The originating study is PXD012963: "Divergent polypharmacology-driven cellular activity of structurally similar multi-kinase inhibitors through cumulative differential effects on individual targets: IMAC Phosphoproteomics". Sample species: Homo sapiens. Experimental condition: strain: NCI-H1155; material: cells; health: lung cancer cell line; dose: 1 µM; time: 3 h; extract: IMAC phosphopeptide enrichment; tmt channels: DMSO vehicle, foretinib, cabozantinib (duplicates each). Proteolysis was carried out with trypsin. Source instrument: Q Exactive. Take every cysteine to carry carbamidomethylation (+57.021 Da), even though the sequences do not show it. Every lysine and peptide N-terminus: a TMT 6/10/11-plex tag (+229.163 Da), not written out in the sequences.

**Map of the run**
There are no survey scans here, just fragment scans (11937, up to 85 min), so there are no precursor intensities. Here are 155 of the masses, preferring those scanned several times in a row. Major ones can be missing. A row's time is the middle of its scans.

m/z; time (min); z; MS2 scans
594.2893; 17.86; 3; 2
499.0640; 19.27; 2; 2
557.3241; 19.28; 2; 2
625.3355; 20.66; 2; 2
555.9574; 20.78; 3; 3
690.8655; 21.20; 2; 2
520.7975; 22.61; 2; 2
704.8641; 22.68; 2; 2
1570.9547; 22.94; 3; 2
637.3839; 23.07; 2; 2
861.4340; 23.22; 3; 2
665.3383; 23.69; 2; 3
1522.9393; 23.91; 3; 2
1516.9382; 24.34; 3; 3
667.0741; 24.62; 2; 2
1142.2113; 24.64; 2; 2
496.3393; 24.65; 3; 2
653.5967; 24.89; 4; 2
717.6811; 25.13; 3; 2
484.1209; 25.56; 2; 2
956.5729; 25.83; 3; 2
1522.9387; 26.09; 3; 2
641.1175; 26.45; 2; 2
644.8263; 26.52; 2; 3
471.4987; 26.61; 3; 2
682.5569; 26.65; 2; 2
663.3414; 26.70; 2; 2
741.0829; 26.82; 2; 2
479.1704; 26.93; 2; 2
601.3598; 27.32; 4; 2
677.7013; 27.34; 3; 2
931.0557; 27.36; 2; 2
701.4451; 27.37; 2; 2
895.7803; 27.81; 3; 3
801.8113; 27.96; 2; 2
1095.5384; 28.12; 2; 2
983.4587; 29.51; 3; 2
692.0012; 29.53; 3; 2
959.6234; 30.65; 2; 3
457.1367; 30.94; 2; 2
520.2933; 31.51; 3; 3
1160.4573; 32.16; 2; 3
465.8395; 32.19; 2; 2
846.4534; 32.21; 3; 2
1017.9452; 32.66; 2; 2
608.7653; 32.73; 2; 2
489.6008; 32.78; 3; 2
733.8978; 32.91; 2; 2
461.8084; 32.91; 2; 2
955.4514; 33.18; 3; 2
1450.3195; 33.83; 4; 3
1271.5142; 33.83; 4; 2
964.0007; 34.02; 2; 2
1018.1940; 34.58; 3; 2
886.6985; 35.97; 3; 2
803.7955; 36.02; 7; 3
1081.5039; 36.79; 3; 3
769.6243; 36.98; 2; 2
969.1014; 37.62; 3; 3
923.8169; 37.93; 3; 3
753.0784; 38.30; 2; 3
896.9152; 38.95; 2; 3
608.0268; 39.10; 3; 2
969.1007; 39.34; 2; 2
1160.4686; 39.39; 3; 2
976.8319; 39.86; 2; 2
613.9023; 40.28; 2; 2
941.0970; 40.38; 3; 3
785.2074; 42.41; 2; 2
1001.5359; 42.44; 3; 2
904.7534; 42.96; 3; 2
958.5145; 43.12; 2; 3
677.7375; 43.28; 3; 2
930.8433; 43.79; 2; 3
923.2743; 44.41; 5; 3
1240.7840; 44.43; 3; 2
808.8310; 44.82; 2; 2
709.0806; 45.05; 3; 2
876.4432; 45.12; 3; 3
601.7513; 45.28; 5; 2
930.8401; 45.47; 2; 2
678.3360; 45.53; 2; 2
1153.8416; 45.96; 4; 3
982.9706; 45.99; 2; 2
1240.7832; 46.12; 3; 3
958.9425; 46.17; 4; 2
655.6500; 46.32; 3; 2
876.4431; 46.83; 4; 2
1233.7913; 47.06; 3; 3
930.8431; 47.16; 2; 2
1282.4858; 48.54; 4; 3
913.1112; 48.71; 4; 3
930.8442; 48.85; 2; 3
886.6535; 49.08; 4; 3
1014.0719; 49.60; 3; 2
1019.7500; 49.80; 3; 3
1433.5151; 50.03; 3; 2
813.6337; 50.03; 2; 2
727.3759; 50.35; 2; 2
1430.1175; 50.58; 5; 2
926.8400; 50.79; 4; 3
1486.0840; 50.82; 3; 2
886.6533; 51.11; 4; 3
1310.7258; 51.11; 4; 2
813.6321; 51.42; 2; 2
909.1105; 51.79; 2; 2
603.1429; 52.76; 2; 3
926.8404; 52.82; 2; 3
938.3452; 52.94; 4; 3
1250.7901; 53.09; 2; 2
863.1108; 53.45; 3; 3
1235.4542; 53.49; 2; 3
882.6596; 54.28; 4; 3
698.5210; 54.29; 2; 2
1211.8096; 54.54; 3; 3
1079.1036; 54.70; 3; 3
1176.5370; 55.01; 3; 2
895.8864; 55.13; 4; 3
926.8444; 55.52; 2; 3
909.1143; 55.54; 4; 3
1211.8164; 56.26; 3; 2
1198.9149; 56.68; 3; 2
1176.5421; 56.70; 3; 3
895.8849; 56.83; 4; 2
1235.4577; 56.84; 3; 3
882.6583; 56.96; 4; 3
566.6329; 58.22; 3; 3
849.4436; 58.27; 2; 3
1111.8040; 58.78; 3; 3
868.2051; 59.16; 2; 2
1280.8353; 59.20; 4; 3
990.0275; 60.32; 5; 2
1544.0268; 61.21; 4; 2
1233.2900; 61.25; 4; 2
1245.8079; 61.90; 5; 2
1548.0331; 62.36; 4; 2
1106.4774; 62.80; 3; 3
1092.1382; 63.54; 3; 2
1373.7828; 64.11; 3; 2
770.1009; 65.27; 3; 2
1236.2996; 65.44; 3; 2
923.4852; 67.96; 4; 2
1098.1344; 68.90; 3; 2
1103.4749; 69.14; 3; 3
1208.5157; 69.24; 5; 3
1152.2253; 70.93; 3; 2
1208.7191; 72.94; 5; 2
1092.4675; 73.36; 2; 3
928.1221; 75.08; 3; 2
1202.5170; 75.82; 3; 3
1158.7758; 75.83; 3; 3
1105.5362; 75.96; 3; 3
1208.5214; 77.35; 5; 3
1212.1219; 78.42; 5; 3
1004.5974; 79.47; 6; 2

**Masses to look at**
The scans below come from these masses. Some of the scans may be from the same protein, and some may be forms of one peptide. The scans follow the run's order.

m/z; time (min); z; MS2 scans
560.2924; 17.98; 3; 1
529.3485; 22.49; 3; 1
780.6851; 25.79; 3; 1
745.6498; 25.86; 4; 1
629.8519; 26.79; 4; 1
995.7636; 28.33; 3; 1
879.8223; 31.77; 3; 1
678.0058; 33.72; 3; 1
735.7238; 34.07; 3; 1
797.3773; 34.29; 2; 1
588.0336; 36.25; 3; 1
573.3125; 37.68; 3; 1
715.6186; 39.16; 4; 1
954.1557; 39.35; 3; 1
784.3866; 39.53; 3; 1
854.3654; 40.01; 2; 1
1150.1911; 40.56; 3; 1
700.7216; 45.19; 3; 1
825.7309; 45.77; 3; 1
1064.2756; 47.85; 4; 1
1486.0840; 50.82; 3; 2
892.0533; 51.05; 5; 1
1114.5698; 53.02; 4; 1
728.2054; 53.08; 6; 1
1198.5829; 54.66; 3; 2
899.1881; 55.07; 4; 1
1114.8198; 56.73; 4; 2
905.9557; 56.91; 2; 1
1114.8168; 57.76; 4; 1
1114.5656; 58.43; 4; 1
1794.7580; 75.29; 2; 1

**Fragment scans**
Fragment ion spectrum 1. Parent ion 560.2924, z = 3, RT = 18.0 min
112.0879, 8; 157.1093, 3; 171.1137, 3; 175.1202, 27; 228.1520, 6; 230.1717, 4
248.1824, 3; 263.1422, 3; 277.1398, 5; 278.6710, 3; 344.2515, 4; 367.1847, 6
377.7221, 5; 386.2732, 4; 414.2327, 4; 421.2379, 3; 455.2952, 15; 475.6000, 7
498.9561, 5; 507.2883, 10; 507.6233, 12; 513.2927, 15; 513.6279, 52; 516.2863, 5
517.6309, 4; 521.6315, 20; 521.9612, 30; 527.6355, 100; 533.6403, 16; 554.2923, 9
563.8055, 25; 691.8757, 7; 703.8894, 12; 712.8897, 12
Peak annotations: 175.1202 is y1 +R, 278.6710 is y4^2 +PQR, 377.7221 is y6^2 +PT, 421.2379 is y7^2 +S, 563.8055 is y10^2 +PTS, 386.2732 is b1 +R, 277.1398 is b2^2 +S[Phospho], 157.1093 is y1-H2O, 455.2952 is b2-H3PO4, 228.1520 is b2-H3PO4^2, 367.1847 is b4-H2O^2, 414.2327 is b6-H3PO4^2, 703.8894 is b11-H3PO4^2, 527.6355 is precursor-H3PO4^3, 554.2923 is precursor-H2O^3, 112.0879 is imm. R-NH3, 230.1717 is whole tag
ID: RS[Phospho]PTSSPTPQRR - almost certain
Protein: Dynamin-1 (DNM1, Q05193)

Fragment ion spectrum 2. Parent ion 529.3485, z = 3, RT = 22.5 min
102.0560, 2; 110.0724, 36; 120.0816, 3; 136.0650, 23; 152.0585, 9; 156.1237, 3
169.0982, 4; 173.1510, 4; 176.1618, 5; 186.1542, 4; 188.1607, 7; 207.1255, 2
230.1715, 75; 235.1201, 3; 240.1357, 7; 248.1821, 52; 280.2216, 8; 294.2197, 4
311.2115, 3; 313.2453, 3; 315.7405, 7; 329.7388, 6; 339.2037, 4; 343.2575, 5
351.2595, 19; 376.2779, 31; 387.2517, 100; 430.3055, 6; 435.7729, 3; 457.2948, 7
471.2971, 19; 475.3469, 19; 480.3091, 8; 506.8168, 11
Peak annotations: 376.2779 is y1 +K, 475.3469 is y2 +V, 294.2197 is b1^2 +K, 329.7388 is b2^2 +A, 387.2517 is b3^2 +D, 471.2971 is b5^2 +PA, 506.8168 is b6^2 +A, 240.1357 is int. PAA, 339.2037 is int. PAAV, 230.1715 is whole tag
ID: KADPAAVVK - almost certain
Protein: Actin filament-associated protein 1 (AFAP1, Q8N556)

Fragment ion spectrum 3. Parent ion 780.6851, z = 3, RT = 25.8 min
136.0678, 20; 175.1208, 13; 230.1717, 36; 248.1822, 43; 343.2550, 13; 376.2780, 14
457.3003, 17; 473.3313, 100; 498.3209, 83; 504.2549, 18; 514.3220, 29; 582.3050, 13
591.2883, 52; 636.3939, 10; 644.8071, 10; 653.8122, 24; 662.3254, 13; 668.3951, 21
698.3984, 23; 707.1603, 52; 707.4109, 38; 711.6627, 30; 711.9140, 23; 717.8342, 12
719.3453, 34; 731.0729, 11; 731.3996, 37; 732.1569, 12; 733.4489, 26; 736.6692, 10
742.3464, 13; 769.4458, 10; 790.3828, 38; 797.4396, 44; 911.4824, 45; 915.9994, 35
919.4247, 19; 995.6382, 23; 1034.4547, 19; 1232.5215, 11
Peak annotations: 175.1208 is y1 +R, 504.2549 is y4 +SNQ, 591.2883 is y5 +S, 719.3453 is y6 +Q, 790.3828 is y7 +A, 919.4247 is y8 +E, 1034.4547 is y9 +D, 343.2550 is b1 +L, 457.3003 is b2 +N, 514.3220 is b3 +G, 668.3951 is b5 +PG, 797.4396 is b6 +E, 911.4824 is b7 +N, 1232.5215 is y11-H3PO4, 769.4458 is a6, 230.1717 is whole tag
ID: LNGPGENVS[Phospho]EDEAQSSNQR - almost certain
Protein: La-related protein 1B (LARP1B, Q659C4)

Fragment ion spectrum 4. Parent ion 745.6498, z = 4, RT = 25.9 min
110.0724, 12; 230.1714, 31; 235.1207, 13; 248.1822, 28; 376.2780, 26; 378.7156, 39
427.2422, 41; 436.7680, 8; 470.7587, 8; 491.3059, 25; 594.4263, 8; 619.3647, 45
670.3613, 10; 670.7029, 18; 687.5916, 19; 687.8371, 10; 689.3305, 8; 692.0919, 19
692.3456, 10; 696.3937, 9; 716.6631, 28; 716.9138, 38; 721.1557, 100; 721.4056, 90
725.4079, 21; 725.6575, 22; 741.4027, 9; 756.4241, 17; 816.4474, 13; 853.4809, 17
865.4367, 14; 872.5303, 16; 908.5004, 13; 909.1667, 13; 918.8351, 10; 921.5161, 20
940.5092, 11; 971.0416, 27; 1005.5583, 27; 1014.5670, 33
Peak annotations: 376.2780 is y1 +K, 491.3059 is y2 +D, 619.3647 is y3 +Q, 756.4241 is y4 +H, 378.7156 is y4^2, 853.4809 is y5 +P, 427.2422 is y5^2, 940.5092 is y6 +S, 470.7587 is y6^2, 670.3613 is y15^3, 865.4367 is b10^2, 872.5303 is b4-H3PO4, 436.7680 is b4-H3PO4^2, 816.4474 is b10-H3PO4^2, 921.5161 is b12-H3PO4^2, 1014.5670 is b14-H3PO4^2, 235.1207 is int. PH, 110.0724 is imm. H, 230.1714 is whole tag
ID: KSES[Phospho]PFRETEPLVSPHQDK via the M+1 peak - more likely than not; else KS[Phospho]ESPFRETEPLVSPHQDK via the M+1 peak - less likely
Positional isomers that this scan does not fully resolve.
Protein: Histone-lysine N-methyltransferase SETD2 (SETD2, Q9BYW2)

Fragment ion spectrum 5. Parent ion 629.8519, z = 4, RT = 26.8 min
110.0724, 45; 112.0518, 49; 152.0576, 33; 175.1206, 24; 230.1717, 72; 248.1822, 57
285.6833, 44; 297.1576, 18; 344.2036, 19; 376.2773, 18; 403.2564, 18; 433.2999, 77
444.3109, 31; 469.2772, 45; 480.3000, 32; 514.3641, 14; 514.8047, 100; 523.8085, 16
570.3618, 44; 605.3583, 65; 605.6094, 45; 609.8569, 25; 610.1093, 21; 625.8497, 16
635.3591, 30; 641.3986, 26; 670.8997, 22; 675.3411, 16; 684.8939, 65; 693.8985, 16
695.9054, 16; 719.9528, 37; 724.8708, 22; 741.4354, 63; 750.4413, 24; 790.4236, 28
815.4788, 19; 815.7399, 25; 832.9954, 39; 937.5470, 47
Peak annotations: 376.2773 is y1 +K, 433.2999 is y2 +G, 570.3618 is y3 +H, 285.6833 is y3^2, 641.3986 is y4 +A, 937.5470 is y7 +PAQ, 469.2772 is y7^2, 695.9054 is y12^2, 403.2564 is b3^2 +MSK, 790.4236 is b11^2, 514.8047 is b6-H3PO4^2, 635.3591 is b9-H3PO4^2, 675.3411 is b9-H2O^2, 684.8939 is b10-H3PO4^2, 724.8708 is b10-H2O^2, 741.4354 is b11-H3PO4^2, 605.3583 is precursor-H3PO4^4, 297.1576 is int. PAQ, 110.0724 is imm. H, 230.1717 is whole tag, 605.6094 is precursor-H3PO4^4 iso1
ID: MSKPGS[Phospho]PGSVIPAQAHGK - highly likely
Protein: Inactive histone-lysine N-methyltransferase 2E (KMT2E, Q8IZD2)

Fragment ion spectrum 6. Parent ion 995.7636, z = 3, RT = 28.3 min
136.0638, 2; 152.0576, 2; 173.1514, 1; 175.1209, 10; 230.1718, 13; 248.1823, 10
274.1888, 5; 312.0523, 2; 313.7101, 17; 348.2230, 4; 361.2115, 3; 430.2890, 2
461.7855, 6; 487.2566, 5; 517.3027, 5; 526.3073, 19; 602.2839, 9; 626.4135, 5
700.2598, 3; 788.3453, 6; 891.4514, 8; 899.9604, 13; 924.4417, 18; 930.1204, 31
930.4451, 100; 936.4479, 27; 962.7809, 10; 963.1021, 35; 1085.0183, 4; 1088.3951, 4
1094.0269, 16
Peak annotations: 175.1209 is y1 +R, 274.1888 is y2 +V, 430.2890 is y3 +R, 626.4135 is y5 +PV, 313.7101 is y5^2, 361.2115 is b1 +M, 700.2598 is b4 +GS[Phospho]D, 1088.3951 is b8, 348.2230 is y6-H3PO4^2, 461.7855 is y8-H3PO4^2, 526.3073 is y9-H3PO4^2, 899.9604 is y17-H3PO4^2, 1094.0269 is y21-H3PO4^2, 487.2566 is b3-H3PO4, 602.2839 is b4-H3PO4, 788.3453 is b6-H3PO4, 962.7809 is precursor-H3PO4^3, 230.1718 is whole tag
ID: MGS[Phospho]DGESDQASATSSDEVQS[Phospho]PVRVR via the M+1 peak - almost certain
Protein: Cyclin-dependent kinase 16 (CDK16, Q00536)

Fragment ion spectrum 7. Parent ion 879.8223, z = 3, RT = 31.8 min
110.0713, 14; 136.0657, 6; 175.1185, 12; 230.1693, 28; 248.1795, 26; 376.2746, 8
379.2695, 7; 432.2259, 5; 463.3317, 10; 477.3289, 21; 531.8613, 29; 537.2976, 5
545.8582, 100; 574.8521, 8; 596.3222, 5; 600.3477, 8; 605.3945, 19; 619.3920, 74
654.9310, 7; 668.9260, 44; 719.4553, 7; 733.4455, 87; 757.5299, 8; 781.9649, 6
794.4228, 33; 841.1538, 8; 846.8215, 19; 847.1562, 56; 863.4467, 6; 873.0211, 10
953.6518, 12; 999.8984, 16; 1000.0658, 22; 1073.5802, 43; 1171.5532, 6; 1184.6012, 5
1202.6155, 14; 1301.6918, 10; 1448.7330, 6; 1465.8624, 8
Peak annotations: 175.1185 is y1 +R, 596.3222 is y6, 794.4228 is y8 +PT, 1171.5532 is y11 +PLS[Phospho], 757.5299 is b3 +VKA, 379.2695 is b3^2, 953.6518 is b5 +PV, 477.3289 is b5^2, 545.8582 is b6^2 +H, 619.3920 is b7^2 +F, 668.9260 is b8^2 +V, 733.4455 is b9^2 +E, 781.9649 is b10^2 +P, 863.4467 is y9-H3PO4, 432.2259 is y9-H3PO4^2, 1073.5802 is y11-H3PO4, 537.2976 is y11-H3PO4^2, 1202.6155 is y12-H3PO4, 1301.6918 is y13-H3PO4, 873.0211 is b12-H3PO4^2, 846.8215 is precursor-H3PO4^3, 110.0713 is imm. H, 230.1693 is whole tag, 847.1562 is precursor-H3PO4^3 iso1
ID: VKAPVHFVEPLS[Phospho]PTGVAGHR via the M+1 peak - almost certain
Protein: Calmodulin-regulated spectrin-associated protein 1 (CAMSAP1, Q5T5Y3)

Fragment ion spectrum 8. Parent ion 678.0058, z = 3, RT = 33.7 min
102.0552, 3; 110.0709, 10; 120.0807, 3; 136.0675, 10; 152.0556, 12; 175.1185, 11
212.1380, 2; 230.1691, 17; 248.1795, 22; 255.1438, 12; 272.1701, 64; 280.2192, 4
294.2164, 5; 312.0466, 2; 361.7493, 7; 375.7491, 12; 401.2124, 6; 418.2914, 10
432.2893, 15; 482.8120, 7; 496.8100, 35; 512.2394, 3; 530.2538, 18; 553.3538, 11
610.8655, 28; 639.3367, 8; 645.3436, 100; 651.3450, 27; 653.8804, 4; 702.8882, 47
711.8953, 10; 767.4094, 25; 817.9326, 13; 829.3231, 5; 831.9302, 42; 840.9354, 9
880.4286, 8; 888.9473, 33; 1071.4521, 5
Peak annotations: 175.1185 is y1 +R, 272.1701 is y2 +P, 401.2124 is y3 +E, 530.2538 is y4 +E, 294.2164 is b1^2 +K, 375.7491 is b2^2 +Y, 432.2893 is b3^2 +I, 496.8100 is b4^2 +E, 553.3538 is b5^2 +I, 610.8655 is b6^2 +D, 255.1438 is y2-NH3, 512.2394 is y4-H2O, 829.3231 is y7-H3PO4, 1071.4521 is y9-H3PO4, 702.8882 is b8-H3PO4^2, 767.4094 is b9-H3PO4^2, 831.9302 is b10-H3PO4^2, 645.3436 is precursor-H3PO4^3, 102.0552 is imm. E, 230.1691 is whole tag
ID: KYIEIDS[Phospho]DEEPR - almost certain
Protein: Protein SDA1 homolog (SDAD1, Q9NVU7)

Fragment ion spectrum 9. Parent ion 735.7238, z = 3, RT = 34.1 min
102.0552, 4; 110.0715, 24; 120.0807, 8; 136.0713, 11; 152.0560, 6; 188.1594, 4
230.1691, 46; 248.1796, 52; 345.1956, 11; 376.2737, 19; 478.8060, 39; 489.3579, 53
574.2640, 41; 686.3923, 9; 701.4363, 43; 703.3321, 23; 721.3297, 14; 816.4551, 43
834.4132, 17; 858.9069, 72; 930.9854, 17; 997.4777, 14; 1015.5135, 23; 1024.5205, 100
Peak annotations: 376.2737 is y1 +K, 489.3579 is y2 +L, 701.4363 is y4 +PD, 478.8060 is y6^2 +RV, 816.4551 is y11^2, 930.9854 is y13^2 +ND, 345.1956 is b1 +D, 574.2640 is b3 +ND, 721.3297 is b4 +F, 834.4132 is b5 +I, 997.4777 is b6 +Y, 703.3321 is b9^2 +HDR, 858.9069 is b12^2 +VPD, 110.0715 is imm. H, 120.0807 is imm. F, 230.1691 is whole tag
ID: DNDFIYHDRVPDLK - almost certain
Protein: Programmed cell death 6-interacting protein (PDCD6IP, Q8WUM4)

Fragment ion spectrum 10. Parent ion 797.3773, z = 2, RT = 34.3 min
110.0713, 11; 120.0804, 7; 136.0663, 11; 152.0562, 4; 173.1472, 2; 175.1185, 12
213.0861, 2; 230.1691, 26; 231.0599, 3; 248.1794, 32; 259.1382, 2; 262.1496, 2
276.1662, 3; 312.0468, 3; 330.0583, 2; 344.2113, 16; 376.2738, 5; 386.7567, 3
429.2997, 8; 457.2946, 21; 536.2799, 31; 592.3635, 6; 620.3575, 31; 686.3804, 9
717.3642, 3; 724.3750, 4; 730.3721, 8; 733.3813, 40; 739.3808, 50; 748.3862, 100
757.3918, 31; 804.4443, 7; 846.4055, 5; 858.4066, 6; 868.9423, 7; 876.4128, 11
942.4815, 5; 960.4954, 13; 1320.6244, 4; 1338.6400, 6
Peak annotations: 175.1185 is y1 +R, 276.1662 is y2 +T, 536.2799 is y4 +PY, 344.2113 is b1 +N, 457.2946 is b2 +L, 620.3575 is b3 +Y, 804.4443 is b5 +PS, 259.1382 is y2-NH3, 876.4128 is y8-H3PO4, 960.4954 is b7-H3PO4, 429.2997 is a2, 592.3635 is a3, 748.3862 is precursor-H3PO4^2, 230.1691 is whole tag
ID: NLYPSSS[Phospho]PYTR - highly likely; else NLYPSS[Phospho]SPYTR - less likely
Positional isomers that this scan does not fully resolve.
Protein: Protein SGT1 homolog (SUGT1, Q9Y2Z0)

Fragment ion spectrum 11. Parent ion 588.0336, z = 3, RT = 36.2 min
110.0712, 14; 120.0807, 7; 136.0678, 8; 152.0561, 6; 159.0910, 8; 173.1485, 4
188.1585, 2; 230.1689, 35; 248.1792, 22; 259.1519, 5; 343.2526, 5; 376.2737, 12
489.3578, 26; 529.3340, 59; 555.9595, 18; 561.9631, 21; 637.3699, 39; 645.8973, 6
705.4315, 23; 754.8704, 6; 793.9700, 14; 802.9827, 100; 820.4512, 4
Peak annotations: 376.2737 is y1 +K, 489.3578 is y2 +L, 705.4315 is y4 +TD, 820.4512 is y5 +D, 645.8973 is y7^2 +KL, 343.2526 is b1 +L, 529.3340 is b5^2, 637.3699 is b7^2 +TD, 230.1689 is whole tag
ID: LEKLDTDLK - almost certain
Protein: COP9 signalosome complex subunit 1 (GPS1, Q13098)

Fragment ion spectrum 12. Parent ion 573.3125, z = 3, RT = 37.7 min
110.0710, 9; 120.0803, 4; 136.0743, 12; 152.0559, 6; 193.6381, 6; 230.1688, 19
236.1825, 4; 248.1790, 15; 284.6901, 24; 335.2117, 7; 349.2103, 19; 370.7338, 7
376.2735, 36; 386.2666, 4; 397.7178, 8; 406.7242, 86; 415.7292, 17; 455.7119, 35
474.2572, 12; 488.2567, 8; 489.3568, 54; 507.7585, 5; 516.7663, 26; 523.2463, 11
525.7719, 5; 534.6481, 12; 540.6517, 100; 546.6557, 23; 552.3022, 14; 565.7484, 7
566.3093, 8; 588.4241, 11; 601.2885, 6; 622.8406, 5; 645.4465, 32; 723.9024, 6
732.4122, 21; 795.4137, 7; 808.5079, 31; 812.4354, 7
Peak annotations: 376.2735 is y1 +K, 489.3568 is y2 +L, 588.4241 is y3 +V, 645.4465 is y4 +G, 808.5079 is y5 +Y, 386.2666 is b1 +R, 193.6381 is b1^2, 455.7119 is b5^2, 565.7484 is b7^2 +YG, 601.2885 is y8-H2O^2, 284.6901 is b3-H3PO4^2, 349.2103 is b4-H3PO4^2, 812.4354 is b5-H3PO4, 406.7242 is b5-H3PO4^2, 488.2567 is b6-H3PO4^2, 516.7663 is b7-H3PO4^2, 622.8406 is b9-H3PO4^2, 540.6517 is precursor-H3PO4^3, 136.0743 is imm. Y, 230.1688 is whole tag
ID: RLS[Phospho]EDYGVLK - almost certain
Protein: Peroxiredoxin-2 (PRDX2, P32119)

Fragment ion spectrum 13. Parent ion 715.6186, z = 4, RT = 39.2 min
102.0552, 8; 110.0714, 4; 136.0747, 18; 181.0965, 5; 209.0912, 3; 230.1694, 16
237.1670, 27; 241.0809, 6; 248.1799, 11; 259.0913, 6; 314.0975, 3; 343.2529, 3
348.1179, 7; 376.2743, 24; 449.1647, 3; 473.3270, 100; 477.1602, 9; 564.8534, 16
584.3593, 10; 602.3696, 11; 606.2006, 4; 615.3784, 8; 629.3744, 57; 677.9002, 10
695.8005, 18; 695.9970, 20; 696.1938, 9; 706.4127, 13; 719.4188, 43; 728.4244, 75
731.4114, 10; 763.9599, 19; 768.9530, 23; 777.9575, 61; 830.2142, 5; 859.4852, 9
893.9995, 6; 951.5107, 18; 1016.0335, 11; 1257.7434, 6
Peak annotations: 376.2743 is y1 +K, 473.3270 is y2 +P, 237.1670 is y2^2, 602.3696 is y3 +E, 731.4114 is y4 +E, 343.2529 is b1 +L, 564.8534 is b6^2, 1257.7434 is b7 +E, 629.3744 is b7^2, 677.9002 is b8^2 +P, 728.4244 is b9^2 +T, 777.9575 is b10^2 +V, 859.4852 is b11^2 +Y, 584.3593 is y3-H2O, 719.4188 is b9-H2O^2, 768.9530 is b10-H2O^2, 893.9995 is b12-H3PO4^2, 951.5107 is b13-H3PO4^2, 1016.0335 is b14-H3PO4^2, 241.0809 is int. EE-H2O, 259.0913 is int. EE, 102.0552 is imm. E, 136.0747 is imm. Y, 230.1694 is whole tag
ID: LLKEGEEPTVYS[Phospho]DEEEPK - highly likely; else LLKEGEEPT[Phospho]VYSDEEEPK - less likely
Positional isomers that this scan does not fully resolve.
Protein: Membrane-associated progesterone receptor component 1 (PGRMC1, O00264)

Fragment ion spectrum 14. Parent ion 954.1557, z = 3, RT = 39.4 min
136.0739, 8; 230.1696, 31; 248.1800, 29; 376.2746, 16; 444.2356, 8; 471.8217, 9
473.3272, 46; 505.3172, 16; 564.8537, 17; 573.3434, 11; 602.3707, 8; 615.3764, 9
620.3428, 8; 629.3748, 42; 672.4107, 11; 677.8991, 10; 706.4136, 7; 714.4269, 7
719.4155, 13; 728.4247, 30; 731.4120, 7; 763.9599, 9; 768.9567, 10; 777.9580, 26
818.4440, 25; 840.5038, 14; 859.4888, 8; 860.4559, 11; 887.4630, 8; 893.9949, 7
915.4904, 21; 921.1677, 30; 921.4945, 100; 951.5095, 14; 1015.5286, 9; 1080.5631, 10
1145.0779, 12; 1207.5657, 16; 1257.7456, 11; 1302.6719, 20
Peak annotations: 376.2746 is y1 +K, 473.3272 is y2 +P, 602.3707 is y3 +E, 731.4120 is y4 +E, 860.4559 is y5 +E, 471.8217 is b4^2, 564.8537 is b6^2 +GE, 1257.7456 is b7 +E, 629.3748 is b7^2, 677.8991 is b8^2 +P, 728.4247 is b9^2 +T, 777.9580 is b10^2 +V, 859.4888 is b11^2 +Y, 1207.5657 is y8-H3PO4, 719.4155 is b9-H2O^2, 768.9567 is b10-H2O^2, 893.9949 is b12-H3PO4^2, 951.5095 is b13-H3PO4^2, 1080.5631 is b15-H3PO4^2, 1145.0779 is b16-H3PO4^2, 921.1677 is precursor-H3PO4^3, 136.0739 is imm. Y, 230.1696 is whole tag, 921.4945 is precursor-H3PO4^3 iso1
ID: LLKEGEEPTVYS[Phospho]DEEEPK via the M+1 peak - almost certain
Protein: Membrane-associated progesterone receptor component 1 (PGRMC1, O00264)

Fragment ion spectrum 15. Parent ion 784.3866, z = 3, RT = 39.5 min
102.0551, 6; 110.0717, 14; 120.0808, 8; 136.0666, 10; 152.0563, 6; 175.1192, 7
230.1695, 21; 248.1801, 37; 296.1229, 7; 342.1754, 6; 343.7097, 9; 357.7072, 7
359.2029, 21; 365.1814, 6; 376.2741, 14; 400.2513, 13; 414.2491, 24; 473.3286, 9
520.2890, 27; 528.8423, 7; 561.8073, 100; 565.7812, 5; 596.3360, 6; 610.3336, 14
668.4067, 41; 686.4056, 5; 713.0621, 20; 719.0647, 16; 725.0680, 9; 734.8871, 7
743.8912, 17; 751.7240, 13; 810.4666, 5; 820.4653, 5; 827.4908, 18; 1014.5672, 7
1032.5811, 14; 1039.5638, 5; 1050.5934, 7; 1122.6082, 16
Peak annotations: 175.1192 is y1 +R, 359.2029 is y3 +PS, 668.4067 is y6 +PLV, 565.7812 is y10^2, 357.7072 is b4^2, 827.4908 is b5 +I, 414.2491 is b5^2, 1039.5638 is b7 +PD, 520.2890 is b7^2, 342.1754 is y3-NH3, 1032.5811 is y10-H3PO4, 810.4666 is b5-NH3, 1122.6082 is b8-H3PO4, 561.8073 is b8-H3PO4^2, 610.3336 is b9-H3PO4^2, 230.1695 is whole tag
ID: DRNVIPDT[Phospho]PPST[Phospho]PLVPSR via the M+1 peak - more likely than not; else DRNVIPDT[Phospho]PPS[Phospho]TPLVPSR via the M+1 peak - less likely
Positional isomers that this scan does not fully resolve.
Protein: A-kinase anchor protein 11 (AKAP11, Q9UKA4)

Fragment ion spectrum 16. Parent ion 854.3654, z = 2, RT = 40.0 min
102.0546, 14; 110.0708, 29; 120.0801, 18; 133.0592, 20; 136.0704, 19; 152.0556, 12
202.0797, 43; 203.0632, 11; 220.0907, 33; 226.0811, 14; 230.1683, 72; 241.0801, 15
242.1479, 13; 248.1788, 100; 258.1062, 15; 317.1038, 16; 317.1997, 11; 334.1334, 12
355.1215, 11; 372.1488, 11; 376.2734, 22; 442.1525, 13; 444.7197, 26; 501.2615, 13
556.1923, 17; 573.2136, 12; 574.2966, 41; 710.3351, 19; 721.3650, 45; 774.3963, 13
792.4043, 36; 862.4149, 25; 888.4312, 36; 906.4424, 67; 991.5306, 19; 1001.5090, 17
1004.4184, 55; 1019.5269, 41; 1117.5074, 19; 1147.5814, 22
Peak annotations: 133.0592 is y1 +N, 220.0907 is y2 +S, 334.1334 is y3 +N, 317.1997 is b1 +S, 1004.4184 is b7, 1117.5074 is b8 +I, 202.0797 is y2-H2O, 203.0632 is y2-NH3, 317.1038 is y3-NH3, 574.2966 is b4-H3PO4, 721.3650 is b5-H3PO4, 792.4043 is b6-H3PO4, 906.4424 is b7-H3PO4, 1019.5269 is b8-H3PO4, 1147.5814 is b9-H3PO4, 242.1479 is int. IQ, 258.1062 is int. QE, 372.1488 is int. QEN, 102.0546 is imm. E, 120.0801 is imm. F, 230.1683 is whole tag
ID: SSTS[Phospho]FANIQENSN - about even; else SST[Phospho]SFANIQENSN - less likely; else SS[Phospho]TSFANIQENSN - less likely
Positional isomers that this scan does not fully resolve.
Protein: Osteopetrosis-associated transmembrane protein 1 (OSTM1, Q86WC4)

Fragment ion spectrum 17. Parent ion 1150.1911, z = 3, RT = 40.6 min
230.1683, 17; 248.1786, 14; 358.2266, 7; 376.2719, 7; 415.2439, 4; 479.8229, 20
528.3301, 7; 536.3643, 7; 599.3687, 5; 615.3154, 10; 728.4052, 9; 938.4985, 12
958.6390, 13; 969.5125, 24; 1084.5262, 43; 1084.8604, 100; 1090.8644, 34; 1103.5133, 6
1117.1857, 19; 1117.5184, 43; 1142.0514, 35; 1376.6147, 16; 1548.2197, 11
Peak annotations: 615.3154 is y5, 1103.5133 is y9, 1376.6147 is y12 +GSE, 358.2266 is b1 +Q, 415.2439 is b2 +G, 528.3301 is b3 +L, 599.3687 is b4 +A, 728.4052 is b5 +E, 1142.0514 is y21-H3PO4^2, 969.5125 is b8-H3PO4, 1117.1857 is precursor-H3PO4^3, 230.1683 is whole tag, 1117.5184 is precursor-H3PO4^3 iso1
ID: QGLAETAS[Phospho]PVAVSLRS[Phospho]DGSENLCTPQQSR via the M+1 peak - about even; else QGLAETAS[Phospho]PVAVS[Phospho]LRSDGSENLCTPQQSR via the M+1 peak - about even
Positional isomers that this scan does not fully resolve.
Protein: Pericentriolar material 1 protein (PCM1, Q15154), if the peptide is right

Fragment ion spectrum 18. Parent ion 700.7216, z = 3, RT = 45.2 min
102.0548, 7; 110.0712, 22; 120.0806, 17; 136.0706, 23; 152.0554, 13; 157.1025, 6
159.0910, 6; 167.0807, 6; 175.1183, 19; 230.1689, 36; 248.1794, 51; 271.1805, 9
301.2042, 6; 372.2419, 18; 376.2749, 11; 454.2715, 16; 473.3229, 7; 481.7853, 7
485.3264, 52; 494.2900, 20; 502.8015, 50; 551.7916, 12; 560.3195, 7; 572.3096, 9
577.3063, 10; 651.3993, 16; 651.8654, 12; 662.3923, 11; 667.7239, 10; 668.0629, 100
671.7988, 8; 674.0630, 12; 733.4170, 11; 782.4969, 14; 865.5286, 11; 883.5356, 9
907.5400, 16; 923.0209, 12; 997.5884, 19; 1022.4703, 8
Peak annotations: 175.1183 is y1 +R, 271.1805 is y4^2 +PIR, 551.7916 is y9^2, 301.2042 is b1 +A, 372.2419 is b2 +A, 485.3264 is b3 +L, 782.4969 is b6 +PSL, 883.5356 is b7 +T, 997.5884 is b8 +N, 907.5400 is y8-H3PO4, 454.2715 is y8-H3PO4^2, 502.8015 is y9-H3PO4^2, 651.3993 is b5-H2O, 865.5286 is b7-H2O, 667.7239 is precursor-H3PO4^3, 230.1689 is whole tag, 668.0629 is precursor-H3PO4^3 iso1
ID: AALPSLTNPPSLS[Phospho]PIRR via the M+1 peak - about even; else AALPSLTNPPS[Phospho]LSPIRR via the M+1 peak - less likely
Positional isomers that this scan does not fully resolve.
Protein: Huntingtin (HTT, P42858)

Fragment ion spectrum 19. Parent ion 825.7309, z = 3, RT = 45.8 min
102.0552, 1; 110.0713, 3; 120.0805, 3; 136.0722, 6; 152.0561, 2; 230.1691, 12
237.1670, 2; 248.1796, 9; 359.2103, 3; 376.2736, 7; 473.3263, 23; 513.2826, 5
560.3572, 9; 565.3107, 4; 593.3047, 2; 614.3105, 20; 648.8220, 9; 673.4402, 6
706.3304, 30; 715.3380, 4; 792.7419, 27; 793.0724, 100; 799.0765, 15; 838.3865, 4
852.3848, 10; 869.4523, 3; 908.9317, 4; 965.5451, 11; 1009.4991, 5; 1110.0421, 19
Peak annotations: 376.2736 is y1 +K, 473.3263 is y2 +P, 237.1670 is y2^2, 560.3572 is y3 +S, 673.4402 is y4 +L, 965.5451 is y6 +YE, 359.2103 is b1 +E, 593.3047 is b3 +SF, 869.4523 is b5 +LY, 513.2826 is b6^2 +R, 614.3105 is b8^2 +SD, 1009.4991 is y15-H3PO4^2, 648.8220 is b9-H3PO4^2, 706.3304 is b10-H3PO4^2, 852.3848 is b12-H3PO4^2, 908.9317 is b13-H3PO4^2, 565.3107 is a3, 792.7419 is precursor-H3PO4^3, 102.0552 is imm. E, 120.0805 is imm. F, 230.1691 is whole tag, 793.0724 is precursor-H3PO4^3 iso1
ID: ESFLYRSDS[Phospho]DYELSPK via the M+1 peak - highly likely; else ESFLYRS[Phospho]DSDYELSPK via the M+1 peak - less likely
Positional isomers that this scan does not fully resolve.
Protein: 3',5'-cyclic-AMP phosphodiesterase 4C (PDE4C, Q08493)

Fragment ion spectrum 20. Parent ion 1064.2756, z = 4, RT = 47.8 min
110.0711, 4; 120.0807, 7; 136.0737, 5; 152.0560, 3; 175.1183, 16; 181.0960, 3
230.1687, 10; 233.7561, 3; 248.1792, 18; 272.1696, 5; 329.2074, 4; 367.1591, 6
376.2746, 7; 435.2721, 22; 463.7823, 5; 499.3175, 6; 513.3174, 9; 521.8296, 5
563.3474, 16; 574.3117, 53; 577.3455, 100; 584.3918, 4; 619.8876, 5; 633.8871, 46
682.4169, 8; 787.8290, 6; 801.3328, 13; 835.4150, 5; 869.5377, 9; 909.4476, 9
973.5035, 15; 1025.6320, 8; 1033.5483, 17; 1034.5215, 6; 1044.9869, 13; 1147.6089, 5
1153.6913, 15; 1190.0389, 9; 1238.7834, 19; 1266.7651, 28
Peak annotations: 175.1183 is y1 +R, 1147.6089 is y10, 574.3117 is y10^2, 869.5377 is b6, 435.2721 is b6^2, 463.7823 is b7^2 +G, 1025.6320 is b8 +V, 513.3174 is b8^2, 1153.6913 is b9 +Q, 577.3455 is b9^2, 1266.7651 is b10 +L, 633.8871 is b10^2, 682.4169 is b11^2 +P, 367.1591 is int. PPGD, 120.0807 is imm. F, 136.0737 is imm. Y, 230.1687 is whole tag
ID: RVVLGDGVQLPPGDYSTT[Phospho]PGGTLFSTT[Phospho]PGGTRIIYDR via the M+1 peak - less likely; else RVVLGDGVQLPPGDYS[Phospho]TTPGGTLFSTT[Phospho]PGGTRIIYDR via the M+1 peak - less likely
Positional isomers that this scan does not fully resolve.
Protein: Eukaryotic translation initiation factor 4E-binding protein 1 (EIF4EBP1, Q13541), if the peptide is right

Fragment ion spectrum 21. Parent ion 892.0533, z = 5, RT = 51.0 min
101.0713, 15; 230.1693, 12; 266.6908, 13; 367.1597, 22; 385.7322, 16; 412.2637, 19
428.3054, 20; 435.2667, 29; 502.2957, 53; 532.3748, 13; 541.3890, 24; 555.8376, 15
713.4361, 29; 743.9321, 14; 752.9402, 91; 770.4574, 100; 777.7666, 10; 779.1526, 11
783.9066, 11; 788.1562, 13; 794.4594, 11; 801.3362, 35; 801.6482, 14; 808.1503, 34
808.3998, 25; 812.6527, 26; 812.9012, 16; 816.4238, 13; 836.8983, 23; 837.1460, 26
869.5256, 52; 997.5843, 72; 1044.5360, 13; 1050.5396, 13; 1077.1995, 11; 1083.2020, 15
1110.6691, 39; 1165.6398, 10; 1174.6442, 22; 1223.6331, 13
Peak annotations: 532.3748 is y2 +RK, 266.6908 is y2^2, 752.9402 is y11^2, 502.2957 is y11^3, 1223.6331 is y20^2, 428.3054 is b2 +VV, 541.3890 is b3 +L, 713.4361 is b5 +GD, 770.4574 is b6 +G, 869.5256 is b7 +V, 997.5843 is b8 +Q, 1110.6691 is b9 +L, 743.9321 is y11-H2O^2, 794.4594 is y12-H3PO4^2, 1174.6442 is y20-H3PO4^2, 367.1597 is int. PPGD, 101.0713 is imm. Q, 230.1693 is whole tag
ID: VVLGDGVQLPPGDYSTT[Phospho]PGGTLFSTT[Phospho]PGGTRIIYDRK via the M+2 peak - about even; else VVLGDGVQLPPGDYS[Phospho]TTPGGTLFSTT[Phospho]PGGTRIIYDRK via the M+2 peak - less likely; else VVLGDGVQLPPGDY[Phospho]STTPGGTLFSTT[Phospho]PGGTRIIYDRK via the M+2 peak - less likely
Positional isomers that this scan does not fully resolve.
Protein: Eukaryotic translation initiation factor 4E-binding protein 1 (EIF4EBP1, Q13541), if the peptide is right

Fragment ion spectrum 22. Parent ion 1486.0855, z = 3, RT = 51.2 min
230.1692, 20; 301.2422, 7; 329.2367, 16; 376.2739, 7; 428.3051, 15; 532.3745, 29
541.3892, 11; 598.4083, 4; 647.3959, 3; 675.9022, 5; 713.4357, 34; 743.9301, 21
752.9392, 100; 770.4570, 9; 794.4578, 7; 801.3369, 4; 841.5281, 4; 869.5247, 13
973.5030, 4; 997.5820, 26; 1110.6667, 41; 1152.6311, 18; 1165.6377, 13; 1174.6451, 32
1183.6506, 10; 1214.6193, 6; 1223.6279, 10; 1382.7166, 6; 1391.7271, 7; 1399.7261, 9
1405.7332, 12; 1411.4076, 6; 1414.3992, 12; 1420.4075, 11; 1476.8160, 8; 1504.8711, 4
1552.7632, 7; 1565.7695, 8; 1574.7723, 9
Peak annotations: 376.2739 is y1 +K, 532.3745 is y2 +R, 647.3959 is y3 +D, 675.9022 is y9^2, 1504.8711 is y11 +PG, 752.9392 is y11^2, 1223.6279 is y20^2, 329.2367 is b1 +V, 428.3051 is b2 +V, 541.3892 is b3 +L, 598.4083 is b4 +G, 713.4357 is b5 +D, 770.4570 is b6 +G, 869.5247 is b7 +V, 997.5820 is b8 +Q, 1110.6667 is b9 +L, 1476.8160 is b13, 743.9301 is y11-H2O^2, 794.4578 is y12-H3PO4^2, 1174.6451 is y20-H3PO4^2, 1214.6193 is y20-H2O^2, 301.2422 is a1, 841.5281 is a7, 230.1692 is whole tag
ID: VVLGDGVQLPPGDYSTT[Phospho]PGGTLFSTT[Phospho]PGGTRIIYDRK via the M+2 peak - about even; else VVLGDGVQLPPGDYS[Phospho]TTPGGTLFSTT[Phospho]PGGTRIIYDRK via the M+2 peak - less likely; else VVLGDGVQLPPGDY[Phospho]STTPGGTLFSTT[Phospho]PGGTRIIYDRK via the M+2 peak - less likely
Positional isomers that this scan does not fully resolve.
Protein: Eukaryotic translation initiation factor 4E-binding protein 1 (EIF4EBP1, Q13541), if the peptide is right

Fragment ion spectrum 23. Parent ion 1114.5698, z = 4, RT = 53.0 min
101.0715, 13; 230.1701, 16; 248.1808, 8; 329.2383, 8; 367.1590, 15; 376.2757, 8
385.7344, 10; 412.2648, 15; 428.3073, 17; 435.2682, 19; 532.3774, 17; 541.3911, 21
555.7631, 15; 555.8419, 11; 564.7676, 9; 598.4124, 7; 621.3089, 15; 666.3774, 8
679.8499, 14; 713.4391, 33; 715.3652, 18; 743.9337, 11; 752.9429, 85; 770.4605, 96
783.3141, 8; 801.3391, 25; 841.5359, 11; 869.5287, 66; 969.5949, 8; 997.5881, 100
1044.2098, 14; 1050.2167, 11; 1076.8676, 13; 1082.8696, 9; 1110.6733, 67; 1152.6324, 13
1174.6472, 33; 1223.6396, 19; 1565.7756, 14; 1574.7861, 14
Peak annotations: 376.2757 is y1 +K, 532.3774 is y2 +R, 752.9429 is y11^2, 1223.6396 is y20^2, 329.2383 is b1 +V, 428.3073 is b2 +V, 541.3911 is b3 +L, 598.4124 is b4 +G, 713.4391 is b5 +D, 770.4605 is b6 +G, 869.5287 is b7 +V, 997.5881 is b8 +Q, 1110.6733 is b9 +L, 743.9337 is y11-H2O^2, 1174.6472 is y20-H3PO4^2, 841.5359 is a7, 969.5949 is a8, 367.1590 is int. PPGD, 101.0715 is imm. Q, 230.1701 is whole tag
ID: VVLGDGVQLPPGDYSTT[Phospho]PGGTLFSTT[Phospho]PGGTRIIYDRK via the M+1 peak - less likely; else VVLGDGVQLPPGDYSTT[Phospho]PGGTLFS[Phospho]TTPGGTRIIYDRK via the M+1 peak - less likely; else VVLGDGVQLPPGDYS[Phospho]TTPGGTLFSTT[Phospho]PGGTRIIYDRK via the M+1 peak - less likely; else VVLGDGVQLPPGDYSTT[Phospho]PGGT[Phospho]LFSTTPGGTRIIYDRK via the M+1 peak - less likely
Positional isomers that this scan does not fully resolve.
Protein: Eukaryotic translation initiation factor 4E-binding protein 1 (EIF4EBP1, Q13541), if the peptide is right

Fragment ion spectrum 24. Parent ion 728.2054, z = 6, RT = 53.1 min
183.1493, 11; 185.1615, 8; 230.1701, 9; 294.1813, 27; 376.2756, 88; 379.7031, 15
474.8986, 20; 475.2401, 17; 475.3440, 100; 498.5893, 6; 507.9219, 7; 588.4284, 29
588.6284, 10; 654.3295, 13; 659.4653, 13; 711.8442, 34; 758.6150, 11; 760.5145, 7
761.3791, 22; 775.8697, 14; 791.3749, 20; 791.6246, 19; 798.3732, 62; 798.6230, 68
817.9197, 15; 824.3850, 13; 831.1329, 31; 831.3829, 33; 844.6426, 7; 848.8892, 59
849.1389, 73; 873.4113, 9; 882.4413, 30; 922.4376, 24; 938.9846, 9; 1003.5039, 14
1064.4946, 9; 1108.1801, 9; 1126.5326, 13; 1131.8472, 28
Peak annotations: 376.2756 is y1 +K, 475.3440 is y2 +V, 588.4284 is y3 +L, 659.4653 is y4 +A, 760.5145 is y5 +T, 379.7031 is b4^2, 654.3295 is b9^2, 711.8442 is b10^2 +D, 474.8986 is b10^3, 761.3791 is b11^2 +V, 507.9219 is b11^3, 817.9197 is b12^2 +L, 882.4413 is b13^2 +E, 588.6284 is b13^3, 938.9846 is b14^2 +L, 1003.5039 is b15^2 +E, 1126.5326 is b17^2 +MD, 230.1701 is whole tag
ID: EQRDPTVHDDVLELEMDELNRHECMAPLTALVK via the M+2 peak - more likely than not; else EQRDPTVHDDVLELEMDELN[Deamidated]RHECMAPLTALVK via the M+1 peak - less likely
A deamidated peptide is hard to tell from a heavier isotope of the unmodified one.
Protein: DNA-dependent protein kinase catalytic subunit (PRKDC, P78527)

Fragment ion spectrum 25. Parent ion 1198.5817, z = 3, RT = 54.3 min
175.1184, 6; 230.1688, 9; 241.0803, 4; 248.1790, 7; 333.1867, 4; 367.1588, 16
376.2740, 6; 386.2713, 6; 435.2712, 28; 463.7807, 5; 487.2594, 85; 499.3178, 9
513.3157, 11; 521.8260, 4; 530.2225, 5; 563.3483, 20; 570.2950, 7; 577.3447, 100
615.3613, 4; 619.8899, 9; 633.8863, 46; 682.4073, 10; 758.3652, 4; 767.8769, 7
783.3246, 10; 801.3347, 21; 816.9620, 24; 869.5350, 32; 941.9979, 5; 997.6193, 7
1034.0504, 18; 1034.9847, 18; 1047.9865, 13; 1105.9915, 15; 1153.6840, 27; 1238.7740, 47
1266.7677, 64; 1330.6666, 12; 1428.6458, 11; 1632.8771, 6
Peak annotations: 175.1184 is y1 +R, 333.1867 is y3 +GT, 487.2594 is y5 +PG, 1428.6458 is y14, 386.2713 is b1 +R, 869.5350 is b6, 435.2712 is b6^2, 463.7807 is b7^2 +G, 513.3157 is b8^2 +V, 1153.6840 is b9 +Q, 577.3447 is b9^2, 1266.7677 is b10 +L, 633.8863 is b10^2, 682.4073 is b11^2 +P, 816.9620 is b14^2 +PGD, 941.9979 is b16^2 +YS, 570.2950 is y6-H3PO4, 758.3652 is y8-H3PO4, 1330.6666 is y14-H3PO4, 1034.0504 is b18-H3PO4^2, 1238.7740 is a10, 367.1588 is int. PPGD, 530.2225 is int. PPGDY, 230.1688 is whole tag
ID: RVVLGDGVQLPPGDYSTT[Phospho]PGGTLFSTT[Phospho]PGGTR via the M+1 peak - more likely than not; else RVVLGDGVQLPPGDYS[Phospho]TTPGGTLFSTT[Phospho]PGGTR via the M+1 peak - less likely; else RVVLGDGVQLPPGDYST[Phospho]TPGGTLFSTT[Phospho]PGGTR via the M+1 peak - less likely
Positional isomers that this scan does not fully resolve.
Protein: Eukaryotic translation initiation factor 4E-binding protein 1 (EIF4EBP1, Q13541), if the peptide is right

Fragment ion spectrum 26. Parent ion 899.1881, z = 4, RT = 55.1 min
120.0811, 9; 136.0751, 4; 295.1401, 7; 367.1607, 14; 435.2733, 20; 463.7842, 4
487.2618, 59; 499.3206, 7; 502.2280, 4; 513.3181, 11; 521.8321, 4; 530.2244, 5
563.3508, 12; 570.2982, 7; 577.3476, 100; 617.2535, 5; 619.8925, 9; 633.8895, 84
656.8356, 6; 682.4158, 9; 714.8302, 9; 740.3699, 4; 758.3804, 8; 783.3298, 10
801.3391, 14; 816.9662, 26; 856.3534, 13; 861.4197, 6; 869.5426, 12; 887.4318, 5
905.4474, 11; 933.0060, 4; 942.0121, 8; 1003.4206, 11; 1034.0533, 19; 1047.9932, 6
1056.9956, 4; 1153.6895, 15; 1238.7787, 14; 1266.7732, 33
Peak annotations: 487.2618 is y5, 856.3534 is y8 +STT[Phospho], 1003.4206 is y9 +F, 714.8302 is y14^2, 869.5426 is b6, 435.2733 is b6^2, 463.7842 is b7^2 +G, 513.3181 is b8^2 +V, 1153.6895 is b9 +Q, 577.3476 is b9^2, 1266.7732 is b10 +L, 633.8895 is b10^2, 682.4158 is b11^2 +P, 816.9662 is b14^2 +PGD, 942.0121 is b16^2 +YS, 570.2982 is y6-H3PO4, 758.3804 is y8-H3PO4, 905.4474 is y9-H3PO4, 933.0060 is b16-H2O^2, 1034.0533 is b18-H3PO4^2, 1238.7787 is a10, 367.1607 is int. PPGD, 530.2244 is int. PPGDY, 617.2535 is int. PPGDYS, 120.0811 is imm. F, 136.0751 is imm. Y
ID: RVVLGDGVQLPPGDYSTT[Phospho]PGGTLFSTT[Phospho]PGGTR via the M+1 peak - about even; else RVVLGDGVQLPPGDYS[Phospho]TTPGGTLFSTT[Phospho]PGGTR via the M+1 peak - less likely; else RVVLGDGVQLPPGDYST[Phospho]TPGGTLFSTT[Phospho]PGGTR via the M+1 peak - less likely
Positional isomers that this scan does not fully resolve.
Protein: Eukaryotic translation initiation factor 4E-binding protein 1 (EIF4EBP1, Q13541)

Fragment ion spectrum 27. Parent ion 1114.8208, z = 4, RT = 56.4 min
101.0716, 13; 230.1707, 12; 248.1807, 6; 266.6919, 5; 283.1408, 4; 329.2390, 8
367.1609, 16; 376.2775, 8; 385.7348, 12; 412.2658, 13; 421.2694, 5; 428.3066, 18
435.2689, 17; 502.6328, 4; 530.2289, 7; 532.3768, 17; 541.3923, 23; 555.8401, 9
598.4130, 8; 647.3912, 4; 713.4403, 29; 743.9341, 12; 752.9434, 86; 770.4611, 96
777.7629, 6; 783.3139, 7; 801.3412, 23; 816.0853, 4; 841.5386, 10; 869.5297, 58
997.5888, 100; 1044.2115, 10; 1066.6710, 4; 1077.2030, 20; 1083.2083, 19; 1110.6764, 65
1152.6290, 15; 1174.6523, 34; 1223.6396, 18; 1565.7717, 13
Peak annotations: 376.2775 is y1 +K, 532.3768 is y2 +R, 266.6919 is y2^2, 752.9434 is y11^2, 1223.6396 is y20^2, 329.2390 is b1 +V, 428.3066 is b2 +V, 541.3923 is b3 +L, 598.4130 is b4 +G, 713.4403 is b5 +D, 770.4611 is b6 +G, 869.5297 is b7 +V, 997.5888 is b8 +Q, 1110.6764 is b9 +L, 743.9341 is y11-H2O^2, 1174.6523 is y20-H3PO4^2, 841.5386 is a7, 367.1609 is int. PPGD, 530.2289 is int. PPGDY, 101.0716 is imm. Q, 230.1707 is whole tag
ID: VVLGDGVQLPPGDYSTT[Phospho]PGGTLFSTT[Phospho]PGGTRIIYDRK via the M+2 peak - less likely; else VVLGDGVQLPPGDYSTT[Phospho]PGGTLFS[Phospho]TTPGGTRIIYDRK via the M+2 peak - less likely; else VVLGDGVQLPPGDYS[Phospho]TTPGGTLFSTT[Phospho]PGGTRIIYDRK via the M+2 peak - less likely; else VVLGDGVQLPPGDYSTT[Phospho]PGGT[Phospho]LFSTTPGGTRIIYDRK via the M+2 peak - less likely
Positional isomers that this scan does not fully resolve.
Protein: Eukaryotic translation initiation factor 4E-binding protein 1 (EIF4EBP1, Q13541), if the peptide is right

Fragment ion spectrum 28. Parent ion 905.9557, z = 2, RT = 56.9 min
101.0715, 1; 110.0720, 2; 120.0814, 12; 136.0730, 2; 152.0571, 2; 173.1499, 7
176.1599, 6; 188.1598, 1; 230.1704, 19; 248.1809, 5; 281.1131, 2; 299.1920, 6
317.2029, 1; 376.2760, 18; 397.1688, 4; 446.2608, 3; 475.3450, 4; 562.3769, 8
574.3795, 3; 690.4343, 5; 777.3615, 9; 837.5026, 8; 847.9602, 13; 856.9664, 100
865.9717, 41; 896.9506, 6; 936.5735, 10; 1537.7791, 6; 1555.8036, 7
Peak annotations: 376.2760 is y1 +K, 475.3450 is y2 +V, 562.3769 is y3 +S, 690.4343 is y4 +Q, 837.5026 is y5 +F, 936.5735 is y6 +V, 397.1688 is b1 +S[Phospho], 446.2608 is b2-H3PO4, 777.3615 is b5-H3PO4, 856.9664 is precursor-H3PO4^2, 896.9506 is precursor-H2O^2, 101.0715 is imm. Q, 120.0814 is imm. F, 230.1704 is whole tag
ID: S[Phospho]FSEDVFQSVK - highly likely; else SFS[Phospho]EDVFQSVK - less likely
Positional isomers that this scan does not fully resolve.
Protein: A-kinase anchor protein 11 (AKAP11, Q9UKA4)

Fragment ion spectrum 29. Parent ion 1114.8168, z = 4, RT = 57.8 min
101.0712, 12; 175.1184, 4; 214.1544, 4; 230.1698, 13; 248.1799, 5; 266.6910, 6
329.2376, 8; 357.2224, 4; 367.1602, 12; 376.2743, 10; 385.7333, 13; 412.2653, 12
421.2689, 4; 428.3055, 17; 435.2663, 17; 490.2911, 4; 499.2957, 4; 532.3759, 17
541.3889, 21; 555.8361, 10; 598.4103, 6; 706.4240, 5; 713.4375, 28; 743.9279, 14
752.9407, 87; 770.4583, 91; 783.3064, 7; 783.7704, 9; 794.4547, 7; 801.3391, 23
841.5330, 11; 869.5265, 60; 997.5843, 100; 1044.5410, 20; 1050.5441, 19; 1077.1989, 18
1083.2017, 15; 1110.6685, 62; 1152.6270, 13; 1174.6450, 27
Peak annotations: 376.2743 is y1 +K, 532.3759 is y2 +R, 266.6910 is y2^2, 752.9407 is y11^2, 329.2376 is b1 +V, 428.3055 is b2 +V, 541.3889 is b3 +L, 598.4103 is b4 +G, 713.4375 is b5 +D, 770.4583 is b6 +G, 869.5265 is b7 +V, 997.5843 is b8 +Q, 1110.6685 is b9 +L, 794.4547 is y12-H3PO4^2, 1174.6450 is y20-H3PO4^2, 841.5330 is a7, 367.1602 is int. PPGD, 101.0712 is imm. Q, 230.1698 is whole tag
ID: VVLGDGVQLPPGDYSTT[Phospho]PGGTLFSTT[Phospho]PGGTRIIYDRK via the M+2 peak - about even; else VVLGDGVQLPPGDYS[Phospho]TTPGGTLFSTT[Phospho]PGGTRIIYDRK via the M+2 peak - less likely; else VVLGDGVQLPPGDY[Phospho]STTPGGTLFSTT[Phospho]PGGTRIIYDRK via the M+2 peak - less likely; else VVLGDGVQLPPGDYST[Phospho]TPGGTLFSTT[Phospho]PGGTRIIYDRK via the M+2 peak - less likely
Positional isomers that this scan does not fully resolve.
Protein: Eukaryotic translation initiation factor 4E-binding protein 1 (EIF4EBP1, Q13541), if the peptide is right

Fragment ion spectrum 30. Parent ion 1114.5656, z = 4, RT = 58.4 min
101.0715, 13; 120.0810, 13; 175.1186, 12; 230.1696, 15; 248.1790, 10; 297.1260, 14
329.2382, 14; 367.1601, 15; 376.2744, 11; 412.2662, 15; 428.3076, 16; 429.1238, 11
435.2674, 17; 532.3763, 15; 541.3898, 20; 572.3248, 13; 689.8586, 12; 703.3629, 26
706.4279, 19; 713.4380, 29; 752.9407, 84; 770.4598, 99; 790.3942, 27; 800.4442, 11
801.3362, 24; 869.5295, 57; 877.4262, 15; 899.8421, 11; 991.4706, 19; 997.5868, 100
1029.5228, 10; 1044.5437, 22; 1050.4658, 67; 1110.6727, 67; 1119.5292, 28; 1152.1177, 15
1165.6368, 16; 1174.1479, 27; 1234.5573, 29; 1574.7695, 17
Peak annotations: 376.2744 is y1 +K, 532.3763 is y2 +R, 752.9407 is y11^2, 329.2382 is b1 +V, 428.3076 is b2 +V, 541.3898 is b3 +L, 713.4380 is b5 +GD, 770.4598 is b6 +G, 869.5295 is b7 +V, 997.5868 is b8 +Q, 1110.6727 is b9 +L, 367.1601 is int. PPGD, 101.0715 is imm. Q, 120.0810 is imm. F, 230.1696 is whole tag
ID: VVLGDGVQLPPGDYSTT[Phospho]PGGTLFSTT[Phospho]PGGTRIIYDRK via the M+1 peak - less likely; else VVLGDGVQLPPGDYS[Phospho]TTPGGTLFSTT[Phospho]PGGTRIIYDRK via the M+1 peak - less likely; else VVLGDGVQLPPGDYS[Phospho]TT[Phospho]PGGTLFSTTPGGTRIIYDRK via the M+1 peak - less likely; else VVLGDGVQLPPGDYSTTPGGTLFS[Phospho]TT[Phospho]PGGTRIIYDRK via the M+1 peak - less likely
Positional isomers that this scan does not fully resolve.
Protein: Eukaryotic translation initiation factor 4E-binding protein 1 (EIF4EBP1, Q13541), if the peptide is right

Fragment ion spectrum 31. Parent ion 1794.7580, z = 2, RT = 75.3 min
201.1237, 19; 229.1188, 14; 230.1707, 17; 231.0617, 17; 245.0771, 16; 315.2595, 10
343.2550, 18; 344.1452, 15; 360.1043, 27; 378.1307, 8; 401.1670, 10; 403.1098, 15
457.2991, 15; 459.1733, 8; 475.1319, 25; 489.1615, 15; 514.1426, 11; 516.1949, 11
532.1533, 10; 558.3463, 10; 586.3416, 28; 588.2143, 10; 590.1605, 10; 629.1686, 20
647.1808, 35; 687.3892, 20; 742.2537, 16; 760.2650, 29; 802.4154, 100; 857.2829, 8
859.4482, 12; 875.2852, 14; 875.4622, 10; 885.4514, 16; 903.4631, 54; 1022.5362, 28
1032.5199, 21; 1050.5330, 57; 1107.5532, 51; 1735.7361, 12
Peak annotations: 343.2550 is b1 +I, 457.2991 is b2 +N, 586.3416 is b3 +E, 687.3892 is b4 +T, 802.4154 is b5 +D, 903.4631 is b6 +T, 1050.5330 is b7 +F, 1107.5532 is b8 +G, 229.1188 is y2-H2O, 344.1452 is y3-H2O, 885.4514 is b6-H2O, 1032.5199 is b7-H2O, 315.2595 is a1, 558.3463 is a3, 1022.5362 is a7, 231.0617 is int. DD, 245.0771 is int. DE, 360.1043 is int. DDE, 378.1307 is int. FDD, 401.1670 is int. DDIG, 403.1098 is int. GDDD, 459.1733 is int. DIDD, 475.1319 is int. DDDE, 230.1707 is whole tag
ID: INETDTFGPGDDDEIQFDDIGDDDEDIDDI via the M+1 peak - highly likely
Protein: Eukaryotic translation initiation factor 1A, Y-chromosomal (EIF1AY, O14602) (or a close relative)

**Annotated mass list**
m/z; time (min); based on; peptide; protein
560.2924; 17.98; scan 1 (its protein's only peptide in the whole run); RS[Phospho]PTSSPTPQRR; DNM1 (rests on one peptide)
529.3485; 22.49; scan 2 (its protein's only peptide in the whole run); KADPAAVVK; AFAP1 (rests on one peptide)
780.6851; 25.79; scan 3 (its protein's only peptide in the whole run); LNGPGENVS[Phospho]EDEAQSSNQR; LARP1B (rests on one peptide)
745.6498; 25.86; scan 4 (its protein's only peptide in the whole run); KSES[Phospho]PFRETEPLVSPHQDK via the M+1 peak (site uncertain); SETD2 (rests on one peptide)
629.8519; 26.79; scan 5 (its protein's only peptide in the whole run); MSKPGS[Phospho]PGSVIPAQAHGK; KMT2E (rests on one peptide)
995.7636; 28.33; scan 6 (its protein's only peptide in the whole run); MGS[Phospho]DGESDQASATSSDEVQS[Phospho]PVRVR via the M+1 peak; CDK16 (rests on one peptide)
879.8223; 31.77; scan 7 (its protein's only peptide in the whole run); VKAPVHFVEPLS[Phospho]PTGVAGHR via the M+1 peak; CAMSAP1 (rests on one peptide)
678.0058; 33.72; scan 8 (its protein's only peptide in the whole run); KYIEIDS[Phospho]DEEPR; SDAD1 (rests on one peptide)
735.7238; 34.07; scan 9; DNDFIYHDRVPDLK; PDCD6IP
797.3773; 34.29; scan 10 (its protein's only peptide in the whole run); NLYPSSS[Phospho]PYTR (site uncertain); SUGT1 (rests on one peptide)
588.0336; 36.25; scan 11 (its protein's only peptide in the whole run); LEKLDTDLK; GPS1 (rests on one peptide)
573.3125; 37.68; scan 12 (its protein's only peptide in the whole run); RLS[Phospho]EDYGVLK; PRDX2 (rests on one peptide)
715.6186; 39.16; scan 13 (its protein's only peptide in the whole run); LLKEGEEPTVYS[Phospho]DEEEPK (site uncertain); PGRMC1 (rests on one peptide)
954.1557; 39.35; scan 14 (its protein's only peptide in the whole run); LLKEGEEPTVYS[Phospho]DEEEPK via the M+1 peak; PGRMC1 (rests on one peptide)
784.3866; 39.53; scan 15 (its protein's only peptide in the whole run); DRNVIPDT[Phospho]PPST[Phospho]PLVPSR via the M+1 peak (site uncertain); AKAP11 (rests on one peptide)
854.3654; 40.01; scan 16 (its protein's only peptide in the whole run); SSTS[Phospho]FANIQENSN (site uncertain); OSTM1 (rests on one peptide)
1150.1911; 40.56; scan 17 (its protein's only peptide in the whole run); QGLAETAS[Phospho]PVAVSLRS[Phospho]DGSENLCTPQQSR via the M+1 peak (only a guess); PCM1, if the peptide is right (rests on one peptide)
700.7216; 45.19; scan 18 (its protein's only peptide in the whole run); AALPSLTNPPSLS[Phospho]PIRR via the M+1 peak (site uncertain); HTT (rests on one peptide)
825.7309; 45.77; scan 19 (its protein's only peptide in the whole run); ESFLYRSDS[Phospho]DYELSPK via the M+1 peak (site uncertain); PDE4C (rests on one peptide)
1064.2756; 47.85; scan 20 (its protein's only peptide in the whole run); RVVLGDGVQLPPGDYSTT[Phospho]PGGTLFSTT[Phospho]PGGTRIIYDR via the M+1 peak (only a guess); EIF4EBP1, if the peptide is right (rests on one peptide)
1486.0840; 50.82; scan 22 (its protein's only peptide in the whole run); VVLGDGVQLPPGDYSTT[Phospho]PGGTLFSTT[Phospho]PGGTRIIYDRK via the M+2 peak (uncertain); EIF4EBP1, if the peptide is right (rests on one peptide)
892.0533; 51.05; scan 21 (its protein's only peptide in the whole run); VVLGDGVQLPPGDYSTT[Phospho]PGGTLFSTT[Phospho]PGGTRIIYDRK via the M+2 peak (uncertain); EIF4EBP1, if the peptide is right (rests on one peptide)
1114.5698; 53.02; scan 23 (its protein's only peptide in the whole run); VVLGDGVQLPPGDYSTT[Phospho]PGGTLFSTT[Phospho]PGGTRIIYDRK via the M+1 peak (only a guess); EIF4EBP1, if the peptide is right (rests on one peptide)
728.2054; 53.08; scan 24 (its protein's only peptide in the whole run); EQRDPTVHDDVLELEMDELNRHECMAPLTALVK via the M+2 peak (uncertain); PRKDC (rests on one peptide)
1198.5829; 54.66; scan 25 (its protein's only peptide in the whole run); RVVLGDGVQLPPGDYSTT[Phospho]PGGTLFSTT[Phospho]PGGTR via the M+1 peak (uncertain); EIF4EBP1, if the peptide is right (rests on one peptide)
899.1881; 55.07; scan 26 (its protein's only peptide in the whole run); RVVLGDGVQLPPGDYSTT[Phospho]PGGTLFSTT[Phospho]PGGTR via the M+1 peak (site uncertain); EIF4EBP1 (rests on one peptide)
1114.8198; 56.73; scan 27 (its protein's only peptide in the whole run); VVLGDGVQLPPGDYSTT[Phospho]PGGTLFSTT[Phospho]PGGTRIIYDRK via the M+2 peak (only a guess); EIF4EBP1, if the peptide is right (rests on one peptide)
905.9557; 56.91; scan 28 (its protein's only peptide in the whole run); S[Phospho]FSEDVFQSVK (site uncertain); AKAP11 (rests on one peptide)
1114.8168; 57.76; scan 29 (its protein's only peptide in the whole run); VVLGDGVQLPPGDYSTT[Phospho]PGGTLFSTT[Phospho]PGGTRIIYDRK via the M+2 peak (only a guess); EIF4EBP1, if the peptide is right (rests on one peptide)
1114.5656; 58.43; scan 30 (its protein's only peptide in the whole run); VVLGDGVQLPPGDYSTT[Phospho]PGGTLFSTT[Phospho]PGGTRIIYDRK via the M+1 peak (only a guess); EIF4EBP1, if the peptide is right (rests on one peptide)
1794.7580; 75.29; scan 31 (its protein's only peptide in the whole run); INETDTFGPGDDDEIQFDDIGDDDEDIDDI via the M+1 peak; EIF1AY (or a close relative) (rests on one peptide)

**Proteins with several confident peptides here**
- Scans 15 and 28: 2 peptides of A-kinase anchor protein 11 (AKAP11, Q9UKA4). These scans cover residues 18-28 and 1093-1110 of its 1901 residues.